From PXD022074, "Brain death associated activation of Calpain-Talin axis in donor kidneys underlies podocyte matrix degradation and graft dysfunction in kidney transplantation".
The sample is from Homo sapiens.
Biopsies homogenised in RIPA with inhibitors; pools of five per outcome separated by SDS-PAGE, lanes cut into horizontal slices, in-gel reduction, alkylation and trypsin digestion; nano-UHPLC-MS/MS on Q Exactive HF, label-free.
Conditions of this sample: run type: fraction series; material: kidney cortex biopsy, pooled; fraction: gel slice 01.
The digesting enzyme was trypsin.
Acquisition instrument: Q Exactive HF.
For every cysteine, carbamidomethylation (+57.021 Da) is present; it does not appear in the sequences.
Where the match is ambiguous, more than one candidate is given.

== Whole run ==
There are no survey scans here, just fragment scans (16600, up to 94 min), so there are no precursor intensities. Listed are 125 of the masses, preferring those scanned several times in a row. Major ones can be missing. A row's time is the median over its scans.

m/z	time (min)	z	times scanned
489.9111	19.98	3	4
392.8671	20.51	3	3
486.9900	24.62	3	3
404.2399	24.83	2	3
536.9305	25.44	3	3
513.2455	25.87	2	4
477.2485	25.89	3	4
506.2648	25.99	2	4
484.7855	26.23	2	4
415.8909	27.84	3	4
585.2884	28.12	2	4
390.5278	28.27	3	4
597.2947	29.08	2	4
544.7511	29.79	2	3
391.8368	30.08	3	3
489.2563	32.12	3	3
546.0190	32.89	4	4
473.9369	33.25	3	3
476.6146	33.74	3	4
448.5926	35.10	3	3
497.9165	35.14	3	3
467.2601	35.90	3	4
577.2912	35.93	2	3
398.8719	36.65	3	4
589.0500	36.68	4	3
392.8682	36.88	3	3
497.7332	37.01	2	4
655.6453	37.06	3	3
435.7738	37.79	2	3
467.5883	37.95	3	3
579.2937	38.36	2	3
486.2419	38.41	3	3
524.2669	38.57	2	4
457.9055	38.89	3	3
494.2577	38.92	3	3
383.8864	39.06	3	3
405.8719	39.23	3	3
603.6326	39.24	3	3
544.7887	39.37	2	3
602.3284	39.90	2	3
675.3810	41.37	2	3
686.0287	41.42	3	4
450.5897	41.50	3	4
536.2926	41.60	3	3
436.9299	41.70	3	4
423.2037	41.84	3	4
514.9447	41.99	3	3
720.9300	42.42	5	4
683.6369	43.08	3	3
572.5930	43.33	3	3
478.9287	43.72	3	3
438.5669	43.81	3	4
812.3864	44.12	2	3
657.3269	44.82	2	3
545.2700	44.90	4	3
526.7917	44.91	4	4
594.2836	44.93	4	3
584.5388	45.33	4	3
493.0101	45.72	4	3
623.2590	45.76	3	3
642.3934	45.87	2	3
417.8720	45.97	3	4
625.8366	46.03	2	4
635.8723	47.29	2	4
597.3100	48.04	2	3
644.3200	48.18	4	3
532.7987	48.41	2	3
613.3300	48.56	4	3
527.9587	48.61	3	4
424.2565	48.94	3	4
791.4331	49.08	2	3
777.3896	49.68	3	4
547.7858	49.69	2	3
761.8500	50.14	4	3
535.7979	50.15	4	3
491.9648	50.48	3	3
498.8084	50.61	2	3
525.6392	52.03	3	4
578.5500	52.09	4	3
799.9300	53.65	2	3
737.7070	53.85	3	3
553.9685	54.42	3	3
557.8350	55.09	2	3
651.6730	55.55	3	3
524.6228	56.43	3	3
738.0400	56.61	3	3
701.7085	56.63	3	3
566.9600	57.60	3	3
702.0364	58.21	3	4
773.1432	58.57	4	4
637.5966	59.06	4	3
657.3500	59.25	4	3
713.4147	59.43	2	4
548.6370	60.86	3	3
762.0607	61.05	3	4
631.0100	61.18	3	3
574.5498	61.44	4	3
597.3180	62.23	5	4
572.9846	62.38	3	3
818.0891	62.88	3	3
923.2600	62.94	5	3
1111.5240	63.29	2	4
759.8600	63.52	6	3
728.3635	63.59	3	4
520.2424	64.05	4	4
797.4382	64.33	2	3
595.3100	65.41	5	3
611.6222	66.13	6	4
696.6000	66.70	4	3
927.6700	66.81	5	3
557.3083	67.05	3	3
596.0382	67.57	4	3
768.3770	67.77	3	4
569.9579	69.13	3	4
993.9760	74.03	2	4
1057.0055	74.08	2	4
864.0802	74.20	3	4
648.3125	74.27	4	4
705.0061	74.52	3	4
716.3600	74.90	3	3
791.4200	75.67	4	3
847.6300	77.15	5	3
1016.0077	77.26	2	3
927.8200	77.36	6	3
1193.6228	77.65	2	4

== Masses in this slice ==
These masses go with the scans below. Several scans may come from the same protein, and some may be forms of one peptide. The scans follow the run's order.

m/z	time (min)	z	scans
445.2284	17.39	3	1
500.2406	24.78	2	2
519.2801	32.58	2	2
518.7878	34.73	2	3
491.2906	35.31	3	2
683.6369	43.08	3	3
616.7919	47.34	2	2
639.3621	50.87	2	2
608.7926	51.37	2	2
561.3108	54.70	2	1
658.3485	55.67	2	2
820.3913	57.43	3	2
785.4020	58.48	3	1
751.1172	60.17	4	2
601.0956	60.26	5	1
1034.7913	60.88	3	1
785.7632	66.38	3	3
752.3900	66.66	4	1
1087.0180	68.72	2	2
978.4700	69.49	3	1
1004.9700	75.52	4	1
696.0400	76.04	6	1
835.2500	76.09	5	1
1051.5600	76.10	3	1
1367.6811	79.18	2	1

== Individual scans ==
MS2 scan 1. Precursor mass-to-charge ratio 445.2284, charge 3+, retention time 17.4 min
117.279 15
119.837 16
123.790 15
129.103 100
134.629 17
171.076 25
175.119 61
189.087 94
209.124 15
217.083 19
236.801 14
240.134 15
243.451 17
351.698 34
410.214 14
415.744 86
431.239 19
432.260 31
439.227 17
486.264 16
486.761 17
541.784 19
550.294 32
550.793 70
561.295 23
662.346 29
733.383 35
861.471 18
Best hit: SEQQKATEKER
Certainty: very high
Protein: Nuclear mitotic apparatus protein 1 (NUMA1, Q14980)
Annotated peaks:
175.119,y1
189.087,a2
217.083,b2
431.239,y7++
432.260,y3
439.227,precursor-H2O+++
486.264,y8-H2O++
486.761,y8-NH3++
550.294,y9-H2O++
550.793,y9-NH3++
561.295,y4
662.346,y5
733.383,y6
861.471,y7

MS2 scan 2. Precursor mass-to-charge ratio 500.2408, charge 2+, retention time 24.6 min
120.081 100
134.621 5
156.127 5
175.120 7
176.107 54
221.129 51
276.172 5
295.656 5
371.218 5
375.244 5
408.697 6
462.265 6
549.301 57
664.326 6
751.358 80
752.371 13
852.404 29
Best hit: FTSDSSVTR
Certainty: very high
Protein: Cubilin (CUBN, O60494)
Annotated peaks:
120.081,imm F
175.120,y1
221.129,a2
462.265,y4
549.301,y5
664.326,y6
751.358,y7
852.404,y8

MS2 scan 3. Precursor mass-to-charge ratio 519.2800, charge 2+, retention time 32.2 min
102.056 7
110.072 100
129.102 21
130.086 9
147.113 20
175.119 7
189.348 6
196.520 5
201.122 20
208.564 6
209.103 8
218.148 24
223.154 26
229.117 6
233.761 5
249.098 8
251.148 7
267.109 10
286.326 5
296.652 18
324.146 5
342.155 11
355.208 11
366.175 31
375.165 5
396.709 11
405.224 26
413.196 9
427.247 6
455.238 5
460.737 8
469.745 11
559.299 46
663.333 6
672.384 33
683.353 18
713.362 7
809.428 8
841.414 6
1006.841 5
Best hit: VEHIGFHAK
Certainty: very high
Protein: Cubilin (CUBN, O60494)
Annotated peaks:
102.056,imm E
110.072,imm H
129.102,y1-H2O
130.086,y1-NH3
147.113,y1
201.122,a2
209.103,int HA
218.148,y2
223.154,int HI-CO
229.117,b2
249.098,int EH-H2O
251.148,int HI
267.109,int EH
342.155,int GFH
355.208,y3
366.175,b3
396.709,y7-NH3++
405.224,y7++
455.238,int HIGF
460.737,y8-H2O++
469.745,y8++
559.299,y5
672.384,y6
683.353,b6
809.428,y7

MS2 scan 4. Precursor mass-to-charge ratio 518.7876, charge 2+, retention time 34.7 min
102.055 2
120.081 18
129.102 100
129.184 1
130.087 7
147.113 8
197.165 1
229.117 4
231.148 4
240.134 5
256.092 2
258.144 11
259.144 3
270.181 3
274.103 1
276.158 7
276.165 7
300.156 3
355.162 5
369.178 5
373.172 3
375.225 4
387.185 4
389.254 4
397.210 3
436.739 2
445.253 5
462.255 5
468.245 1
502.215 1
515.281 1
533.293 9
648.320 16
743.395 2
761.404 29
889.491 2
Best hit: FKIDASVEK
Certainty: very high
Protein: Cubilin (CUBN, O60494)
Annotated peaks:
102.055,imm E
120.081,imm F
129.102,y1-H2O
130.087,y1-NH3
147.113,y1
229.117,int ID
256.092,int DAS-H2O
258.144,y2-H2O
259.144,b2-NH3
274.103,int DAS
276.158,y2
300.156,int IDA
373.172,int DASV
375.225,y3
387.185,int IDAS
389.254,b3
436.739,y8-NH3++
445.253,y8++
462.255,y4
515.281,y5-H2O
533.293,y5
648.320,y6
889.491,y8

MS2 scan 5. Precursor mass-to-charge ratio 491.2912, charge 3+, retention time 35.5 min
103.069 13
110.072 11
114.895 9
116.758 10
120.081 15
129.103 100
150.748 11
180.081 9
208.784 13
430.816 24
Best hit: no reliable match

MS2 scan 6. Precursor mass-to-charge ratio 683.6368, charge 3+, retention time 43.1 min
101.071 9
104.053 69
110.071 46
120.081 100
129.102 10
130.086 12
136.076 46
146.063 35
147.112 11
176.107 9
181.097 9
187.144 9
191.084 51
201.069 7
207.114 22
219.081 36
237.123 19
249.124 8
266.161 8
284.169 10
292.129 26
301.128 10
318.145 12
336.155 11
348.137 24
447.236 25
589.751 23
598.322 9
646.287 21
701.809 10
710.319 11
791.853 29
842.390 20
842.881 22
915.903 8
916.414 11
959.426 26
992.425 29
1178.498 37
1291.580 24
Best hit: MSFTYQIADCNRDYHK
Certainty: very high
Protein: Cubilin (CUBN, O60494)
Annotated peaks:
101.071,imm Q
104.053,imm M
110.071,imm H
120.081,imm F
129.102,y1-H2O
130.086,y1-NH3
136.076,imm Y
147.112,y1
191.084,a2
201.069,b2-H2O
219.081,b2
249.124,int FT
266.161,y2-H2O
284.169,y2
292.129,int YQ
301.128,int YH
318.145,int SFT-H2O
336.155,int SFT
348.137,b3-H2O
447.236,y3
589.751,y9++
646.287,y10++
701.809,y11-NH3++
710.319,y11++
791.853,y12++
842.390,y13++
915.903,y14++
959.426,y15++
992.425,y7
1178.498,y9
1291.580,y10

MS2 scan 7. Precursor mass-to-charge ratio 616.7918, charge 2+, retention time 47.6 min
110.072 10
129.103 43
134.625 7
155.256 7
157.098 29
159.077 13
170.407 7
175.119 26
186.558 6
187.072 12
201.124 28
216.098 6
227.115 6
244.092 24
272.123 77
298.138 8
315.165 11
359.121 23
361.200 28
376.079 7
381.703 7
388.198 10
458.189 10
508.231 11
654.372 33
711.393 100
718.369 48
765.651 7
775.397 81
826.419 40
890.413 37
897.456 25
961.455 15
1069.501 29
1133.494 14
Best hit: VGDADGPLM(+15.99)WR
Certainty: very high
Protein: Cubilin (CUBN, O60494)
Annotated peaks:
129.103,a2
157.098,b2
159.077,int DA-CO
175.119,y1
187.072,int DA
244.092,int GDA
272.123,b3
359.121,int GDAD
361.200,y2
388.198,y6++
458.189,b5
508.231,y3
654.372,y5-CH4SO
711.393,y6-CH4SO
718.369,y5
775.397,y6
826.419,y7-CH4SO
890.413,y7
897.456,y8-CH4SO
961.455,y8
1069.501,y10-CH4SO
1133.494,y10

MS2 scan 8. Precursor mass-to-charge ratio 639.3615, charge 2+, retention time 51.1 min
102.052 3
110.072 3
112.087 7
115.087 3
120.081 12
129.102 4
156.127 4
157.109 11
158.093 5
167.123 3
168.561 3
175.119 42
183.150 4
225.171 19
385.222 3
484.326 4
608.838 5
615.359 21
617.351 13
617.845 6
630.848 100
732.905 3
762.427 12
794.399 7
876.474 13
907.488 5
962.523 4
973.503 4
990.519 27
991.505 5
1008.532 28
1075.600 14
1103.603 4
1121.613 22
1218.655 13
Best hit: RITLMFNNLR
Certainty: very high
Protein: Cubilin (CUBN, O60494)
Annotated peaks:
112.087,imm R-NH3
120.081,imm F
157.109,y1-H2O
158.093,y1-NH3
175.119,y1
385.222,y3-NH3
484.326,b4
615.359,b5
630.848,precursor-NH3++
762.427,b6
794.399,y6
876.474,b7
907.488,y7
962.523,a8
973.503,b8-NH3
990.519,b8
991.505,y8-NH3
1008.532,y8
1103.603,b9
1121.613,y9

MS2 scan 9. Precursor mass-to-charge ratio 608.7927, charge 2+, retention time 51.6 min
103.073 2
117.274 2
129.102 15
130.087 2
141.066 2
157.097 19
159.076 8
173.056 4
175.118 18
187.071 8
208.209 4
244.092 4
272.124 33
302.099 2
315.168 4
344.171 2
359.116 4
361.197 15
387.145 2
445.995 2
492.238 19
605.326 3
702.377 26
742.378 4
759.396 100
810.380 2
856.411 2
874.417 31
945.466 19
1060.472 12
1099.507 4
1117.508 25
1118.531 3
Against scan 7, the neutral mass is about 16.00 Da lighter. The peaks in common include scan 7's b2, b3, y1 and y2. Shifted by that mass: that scan's y3 to 492.238, y5 to 702.377, y6 to 759.396, y7 to 874.417, y8 to 945.466.
Best hit: VGDADGPLMWR
Certainty: very high
Protein: Cubilin (CUBN, O60494)
Annotated peaks:
129.102,a2
157.097,b2
159.076,int DA-CO
173.056,int GD
175.118,y1
187.071,int DA
244.092,int GDA
272.124,b3
302.099,int DAD
344.171,y2-NH3
359.116,int GDAD
361.197,y2
492.238,y3
605.326,y4
702.377,y5
759.396,y6
856.411,y7-H2O
874.417,y7
945.466,y8
1099.507,y10-H2O
1117.508,y10

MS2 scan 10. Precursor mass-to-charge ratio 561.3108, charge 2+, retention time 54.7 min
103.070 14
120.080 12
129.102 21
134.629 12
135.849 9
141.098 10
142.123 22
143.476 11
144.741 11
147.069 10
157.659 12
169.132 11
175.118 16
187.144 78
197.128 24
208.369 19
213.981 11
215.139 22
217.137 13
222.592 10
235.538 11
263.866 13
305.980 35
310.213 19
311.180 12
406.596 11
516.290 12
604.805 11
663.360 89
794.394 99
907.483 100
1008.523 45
Against scan 8, the neutral mass is about 156.10 Da lighter. The peaks in common include scan 8's y1, y6, y7 and y8.
Best hit: ITLMFNNLR
Certainty: very high
Protein: Cubilin (CUBN, O60494)
Annotated peaks:
120.080,imm F
175.118,y1
187.144,a2
197.128,b2-H2O
215.139,b2
310.213,b3-H2O
516.290,y4
663.360,y5
794.394,y6
907.483,y7
1008.523,y8

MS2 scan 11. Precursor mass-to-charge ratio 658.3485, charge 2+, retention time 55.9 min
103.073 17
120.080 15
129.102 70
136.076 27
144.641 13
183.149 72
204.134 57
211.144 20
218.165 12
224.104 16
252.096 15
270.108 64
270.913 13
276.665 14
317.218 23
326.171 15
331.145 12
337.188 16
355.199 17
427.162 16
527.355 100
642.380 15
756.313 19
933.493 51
Best hit: DGPLYQDPLLGK
Certainty: very high
Protein: Cubilin (CUBN, O60494)
Annotated peaks:
129.102,y1-H2O
136.076,imm Y
183.149,int PL-CO
204.134,y2
211.144,int PL
252.096,b3-H2O
270.108,b3
317.218,y3
326.171,int DPL
527.355,y5
642.380,y6

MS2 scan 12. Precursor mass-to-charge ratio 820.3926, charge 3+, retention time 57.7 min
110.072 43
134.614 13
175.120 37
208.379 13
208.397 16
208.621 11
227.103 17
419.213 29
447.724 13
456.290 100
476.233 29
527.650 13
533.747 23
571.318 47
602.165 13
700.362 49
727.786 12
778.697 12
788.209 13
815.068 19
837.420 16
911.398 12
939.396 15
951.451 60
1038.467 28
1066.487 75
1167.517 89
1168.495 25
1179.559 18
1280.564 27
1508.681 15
Best hit: STTCARDFVEILDGGHEDAPLR
Certainty: very high
Protein: Cubilin (CUBN, O60494)
Annotated peaks:
110.072,imm H
175.120,y1
419.213,y7++
447.724,y8++
456.290,y4
476.233,y9++
533.747,y10++
571.318,y5
700.362,y6
837.420,y7
911.398,a8
939.396,b8
951.451,y9
1038.467,b9
1066.487,y10
1167.517,b10
1179.559,y11
1508.681,b13

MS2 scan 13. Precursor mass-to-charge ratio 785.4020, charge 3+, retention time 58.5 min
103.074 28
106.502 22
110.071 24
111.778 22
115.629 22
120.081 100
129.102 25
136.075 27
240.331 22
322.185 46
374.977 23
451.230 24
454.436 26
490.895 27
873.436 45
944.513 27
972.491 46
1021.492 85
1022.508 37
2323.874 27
Best hit: MATERGNLVFLTGSAQNIEFR
Certainty: high
Protein: Cubilin (CUBN, O60494)
Annotated peaks:
120.081,imm F
322.185,y2
451.230,y3
873.436,b8
972.491,b9
1021.492,y9

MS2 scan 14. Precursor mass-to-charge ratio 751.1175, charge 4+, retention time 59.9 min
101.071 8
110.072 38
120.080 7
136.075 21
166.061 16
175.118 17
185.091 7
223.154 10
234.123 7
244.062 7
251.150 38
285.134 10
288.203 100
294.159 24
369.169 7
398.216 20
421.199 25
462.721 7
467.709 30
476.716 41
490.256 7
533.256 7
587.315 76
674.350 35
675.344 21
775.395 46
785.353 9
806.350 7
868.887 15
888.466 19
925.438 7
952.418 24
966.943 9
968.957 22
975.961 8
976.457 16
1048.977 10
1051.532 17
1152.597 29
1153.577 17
Best hit: IHFHSDSQISDQGFHITYLTSPSDLR
Certainty: very high
Protein: Cubilin (CUBN, O60494)
Annotated peaks:
101.071,imm Q
110.072,imm H
120.080,imm F
136.075,imm Y
175.118,y1
185.091,int SP
223.154,a2
251.150,b2
285.134,int HF
288.203,y2
294.159,y5++
369.169,b6++
398.216,b3
467.709,b8-H2O++
476.716,b8++
490.256,y4
533.256,b9++
587.315,y5
674.350,y6
775.395,y7
806.350,b7-H2O
868.887,b15++
888.466,y8
925.438,b16++
952.418,b8
966.943,b17-H2O++
968.957,y17++
975.961,b17++
976.457,b17++ iso1
1048.977,b18-NH3++
1051.532,y9
1152.597,y10

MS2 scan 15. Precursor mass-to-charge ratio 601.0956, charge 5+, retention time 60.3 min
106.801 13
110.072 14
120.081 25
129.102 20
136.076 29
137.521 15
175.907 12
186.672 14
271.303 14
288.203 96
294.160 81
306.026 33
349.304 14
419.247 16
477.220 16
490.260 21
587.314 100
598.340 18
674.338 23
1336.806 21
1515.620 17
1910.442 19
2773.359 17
The same neutral mass as scan 14, at another charge and at about the same time. Shared peaks include that scan's y2, y4, y5, y5++ and y6.
Best hit: IHFHSDSQISDQGFHITYLTSPSDLR
Certainty: low
Protein: Cubilin (CUBN, O60494), if the peptide is right
Annotated peaks:
110.072,imm H
120.081,imm F
136.076,imm Y
288.203,y2
294.160,y5++
490.260,y4
587.314,y5
674.338,y6

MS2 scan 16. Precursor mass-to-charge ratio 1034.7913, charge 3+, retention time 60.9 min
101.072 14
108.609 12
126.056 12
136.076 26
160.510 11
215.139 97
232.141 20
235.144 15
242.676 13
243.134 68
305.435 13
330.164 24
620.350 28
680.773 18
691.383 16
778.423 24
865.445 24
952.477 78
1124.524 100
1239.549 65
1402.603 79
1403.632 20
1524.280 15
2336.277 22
Best hit: LESMDNCPHEFLQVYDGDSSSAFQLGR
Certainty: high
Protein: Cubilin (CUBN, O60494)
Annotated peaks:
101.072,imm Q
136.076,imm Y
215.139,a2
232.141,y2
243.134,b2
330.164,b3
620.350,y5
680.773,b11++
691.383,y6
778.423,y7
865.445,y8
952.477,y9
1124.524,y11
1239.549,y12
1402.603,y13

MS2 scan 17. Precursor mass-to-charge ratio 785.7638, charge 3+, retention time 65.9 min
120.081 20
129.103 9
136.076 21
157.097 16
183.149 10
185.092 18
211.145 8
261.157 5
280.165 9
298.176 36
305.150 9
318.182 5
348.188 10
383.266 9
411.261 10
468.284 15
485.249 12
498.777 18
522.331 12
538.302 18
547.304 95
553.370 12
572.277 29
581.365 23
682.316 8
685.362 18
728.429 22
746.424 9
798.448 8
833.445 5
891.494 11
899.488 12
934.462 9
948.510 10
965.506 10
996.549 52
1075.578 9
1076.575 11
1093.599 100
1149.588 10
Best hit: SPLLGIFYGSNLPPTIISHSNK
Certainty: very high
Protein: Cubilin (CUBN, O60494)
Annotated peaks:
120.081,imm F
129.103,y1-H2O
136.076,imm Y
157.097,a2
183.149,int PL-CO
185.092,b2
211.145,int PL
261.157,y2
280.165,b3-H2O
298.176,b3
318.182,int GIF
348.188,y3
383.266,a4
411.261,b4
468.284,b5
485.249,y4
498.777,y9++
522.331,int PPTII
538.302,y10-H2O++
547.304,y10++
553.370,a6
572.277,y5
581.365,b6
685.362,y6
728.429,b7
798.448,y7
891.494,b8
899.488,y8
948.510,b9
996.549,y9
1075.578,y10-H2O
1076.575,y10-NH3
1093.599,y10
1149.588,b11

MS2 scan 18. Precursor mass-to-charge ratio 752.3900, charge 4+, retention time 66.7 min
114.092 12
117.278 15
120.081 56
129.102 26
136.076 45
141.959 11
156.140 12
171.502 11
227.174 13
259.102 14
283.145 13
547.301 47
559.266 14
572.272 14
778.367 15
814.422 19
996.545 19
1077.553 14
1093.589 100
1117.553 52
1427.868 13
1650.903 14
Best hit: DGGYEKSPLLGIFYGSNLPPTIISHSNK with an M+2 precursor
Certainty: low
Protein: Cubilin (CUBN, O60494), if the peptide is right
Annotated peaks:
120.081,imm F
129.102,y1-H2O
136.076,imm Y
227.174,int LL
259.102,int GSN
547.301,y10++
572.272,y5
814.422,y15++
996.545,y9
1093.589,y10
1117.553,b11

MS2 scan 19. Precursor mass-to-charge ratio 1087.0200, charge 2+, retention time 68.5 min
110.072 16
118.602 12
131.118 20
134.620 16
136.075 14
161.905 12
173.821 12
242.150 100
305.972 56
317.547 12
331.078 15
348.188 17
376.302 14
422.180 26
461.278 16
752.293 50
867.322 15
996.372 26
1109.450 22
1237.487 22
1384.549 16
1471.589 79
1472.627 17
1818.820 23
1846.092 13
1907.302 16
Best hit: LQLSFISFQLEDSQDCSR
Certainty: very high
Protein: Cubilin (CUBN, O60494)
Annotated peaks:
242.150,b2
348.188,int LSF
422.180,y3
752.293,y6
867.322,y7
996.372,y8
1109.450,y9
1237.487,y10
1471.589,y12
1818.820,y15

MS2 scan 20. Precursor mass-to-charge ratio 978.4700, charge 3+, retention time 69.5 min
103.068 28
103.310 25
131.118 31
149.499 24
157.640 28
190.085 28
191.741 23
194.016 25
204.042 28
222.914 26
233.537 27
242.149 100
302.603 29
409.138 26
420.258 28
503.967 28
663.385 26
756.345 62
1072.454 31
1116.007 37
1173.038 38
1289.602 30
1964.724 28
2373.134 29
Best hit: LQLSFISFQLEDSQDCSRDFVEIR with an M+1 precursor
Certainty: low
Protein: Cubilin (CUBN, O60494), if the peptide is right
Annotated peaks:
242.149,b2
663.385,y5
756.345,y12++
1116.007,y18++
1289.602,y21++

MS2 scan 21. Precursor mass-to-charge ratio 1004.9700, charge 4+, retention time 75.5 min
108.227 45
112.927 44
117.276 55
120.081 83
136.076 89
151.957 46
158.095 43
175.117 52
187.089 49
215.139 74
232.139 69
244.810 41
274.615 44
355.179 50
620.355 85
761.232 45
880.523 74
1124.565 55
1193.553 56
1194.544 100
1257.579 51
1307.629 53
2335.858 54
Best hit: ITFTFFRLESMDNCPHEFLQVYDGDSSSAFQLGR with an M+2 precursor
Certainty: low
Protein: Cubilin (CUBN, O60494), if the peptide is right
Annotated peaks:
120.081,imm F
136.076,imm Y
158.095,y1-NH3
175.117,y1
215.139,b2
232.139,y2
620.355,y5
1193.553,b19++
1257.579,b20++

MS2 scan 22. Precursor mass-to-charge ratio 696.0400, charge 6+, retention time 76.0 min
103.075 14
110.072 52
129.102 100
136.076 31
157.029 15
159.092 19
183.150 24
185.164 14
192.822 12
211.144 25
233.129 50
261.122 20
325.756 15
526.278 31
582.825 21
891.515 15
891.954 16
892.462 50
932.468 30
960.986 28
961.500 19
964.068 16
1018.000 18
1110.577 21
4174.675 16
Best hit: LCGPSKPTLPLVIPYSQVWIHFVTNERVEHIGFHAK with an M+1 precursor
Certainty: low
Other contenders: LCGPSKPTLPLVIPYSQ(+0.98)VWIHFVTNERVEHIGFHAK - very low
The 1 Da shift has two readings: isotope or deamidation.
Protein: Cubilin (CUBN, O60494), if the peptide is right
Annotated peaks, assuming the first:
110.072,imm H
129.102,y1-H2O
136.076,imm Y
159.092,imm W
526.278,b10++
582.825,b11++
892.462,y15++
960.986,y16++
1110.577,y18++

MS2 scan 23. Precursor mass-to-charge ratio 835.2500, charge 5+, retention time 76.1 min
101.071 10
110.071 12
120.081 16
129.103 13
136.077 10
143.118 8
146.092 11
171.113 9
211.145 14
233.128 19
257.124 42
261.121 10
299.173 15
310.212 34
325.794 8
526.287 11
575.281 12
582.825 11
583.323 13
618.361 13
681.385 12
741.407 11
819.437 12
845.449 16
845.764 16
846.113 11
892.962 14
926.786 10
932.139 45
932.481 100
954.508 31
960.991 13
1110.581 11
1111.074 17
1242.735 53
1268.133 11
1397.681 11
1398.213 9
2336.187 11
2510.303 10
Best hit: LCGPSKPTLPLVIPYSQVWIHFVTN(+0.98)ERVEHIGFHAK with an M+1 precursor
Certainty: very low
Other contenders: LCGPSKPTLPLVIPYSQVWIHFVTNERVEHIGFHAK with an M+2 precursor - very low; LCGPSKPTLPLVIPYSQ(+0.98)VWIHFVTNERVEHIGFHAK with an M+1 precursor - very low
The 1 Da shift has two readings: isotope or deamidation.
Protein: Cubilin (CUBN, O60494), if the peptide is right
Annotated peaks, assuming the first:
101.071,imm Q
110.071,imm H
120.081,imm F
129.103,y1-H2O
136.077,imm Y
143.118,int IG-CO
171.113,int IG
211.145,int LP
310.212,int PLV
526.287,b10++
575.281,int PYSQV
582.825,b11++
583.323,b11++ iso1
819.437,y14++
845.449,b22+++
845.764,y21+++
892.962,y15++
932.481,y23+++
954.508,b9
1111.074,y18++
1268.133,y21++
1398.213,y23++

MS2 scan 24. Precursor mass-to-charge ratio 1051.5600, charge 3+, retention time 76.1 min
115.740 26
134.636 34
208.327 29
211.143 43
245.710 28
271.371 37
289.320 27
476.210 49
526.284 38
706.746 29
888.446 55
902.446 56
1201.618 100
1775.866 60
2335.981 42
Best hit: LCGPSKPTLPLVIPYSQVWIHFVTNER with an M+1 precursor
Certainty: low
Protein: Cubilin (CUBN, O60494), if the peptide is right
Annotated peaks:
211.143,int LP
476.210,int PYSQ
526.284,b10++
888.446,y14++
902.446,y7
1201.618,y9
1775.866,y14

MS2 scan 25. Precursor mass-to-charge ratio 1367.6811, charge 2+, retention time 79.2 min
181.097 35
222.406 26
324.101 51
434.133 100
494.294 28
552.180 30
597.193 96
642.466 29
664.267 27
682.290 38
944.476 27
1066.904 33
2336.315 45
Best hit: YCGTDIPSFITSVYNFLYVTFVK
Certainty: low
Protein: Cubilin (CUBN, O60494), if the peptide is right
Annotated peaks:
324.101,b2
434.133,int CGTD
494.294,y4
597.193,b5

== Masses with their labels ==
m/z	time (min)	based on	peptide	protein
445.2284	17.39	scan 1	SEQQKATEKER	NUMA1
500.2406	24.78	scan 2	FTSDSSVTR	CUBN
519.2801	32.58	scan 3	VEHIGFHAK	CUBN
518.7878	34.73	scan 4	FKIDASVEK	CUBN
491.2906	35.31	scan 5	no label	-
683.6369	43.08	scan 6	MSFTYQIADCNRDYHK	CUBN
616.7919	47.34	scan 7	VGDADGPLM(+15.99)WR	CUBN
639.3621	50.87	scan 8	RITLMFNNLR	CUBN
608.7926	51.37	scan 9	VGDADGPLMWR	CUBN
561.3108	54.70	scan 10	ITLMFNNLR	CUBN
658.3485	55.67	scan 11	DGPLYQDPLLGK	CUBN
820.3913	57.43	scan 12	STTCARDFVEILDGGHEDAPLR	CUBN
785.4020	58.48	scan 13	MATERGNLVFLTGSAQNIEFR	CUBN
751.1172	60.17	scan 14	IHFHSDSQISDQGFHITYLTSPSDLR	CUBN
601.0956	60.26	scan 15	IHFHSDSQISDQGFHITYLTSPSDLR (uncertain)	CUBN, if the peptide is right
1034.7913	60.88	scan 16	LESMDNCPHEFLQVYDGDSSSAFQLGR	CUBN
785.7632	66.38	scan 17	SPLLGIFYGSNLPPTIISHSNK	CUBN
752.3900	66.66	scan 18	DGGYEKSPLLGIFYGSNLPPTIISHSNK with an M+2 precursor (uncertain)	CUBN, if the peptide is right
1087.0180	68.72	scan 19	LQLSFISFQLEDSQDCSR	CUBN
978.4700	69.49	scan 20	LQLSFISFQLEDSQDCSRDFVEIR with an M+1 precursor (uncertain)	CUBN, if the peptide is right
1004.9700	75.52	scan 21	ITFTFFRLESMDNCPHEFLQVYDGDSSSAFQLGR with an M+2 precursor (uncertain)	CUBN, if the peptide is right
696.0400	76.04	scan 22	LCGPSKPTLPLVIPYSQVWIHFVTNERVEHIGFHAK with an M+1 precursor (uncertain)	CUBN, if the peptide is right
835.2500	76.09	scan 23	LCGPSKPTLPLVIPYSQVWIHFVTN(+0.98)ERVEHIGFHAK with an M+1 precursor (only a guess)	CUBN, if the peptide is right
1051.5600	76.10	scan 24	LCGPSKPTLPLVIPYSQVWIHFVTNER with an M+1 precursor (uncertain)	CUBN, if the peptide is right
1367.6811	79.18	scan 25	YCGTDIPSFITSVYNFLYVTFVK (uncertain)	CUBN, if the peptide is right

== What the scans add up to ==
- Scans 2, 3, 4, 6, 7, 8, 9, 10, 11, 12, 13, 14, 16, 17 and 19: 14 peptides of Cubilin (CUBN, O60494). These scans cover residues 44-64, 521-547, 652-663, 682-707, 798-806, 1117-1138, 1672-1693, 1776-1793, 2073-2081, 2489-2498, 2637-2647, 2675-2683 and 3386-3401 of its 3623 residues. Scans 15, 18, 20, 21, 22, 23, 24 and 25 may belong here too.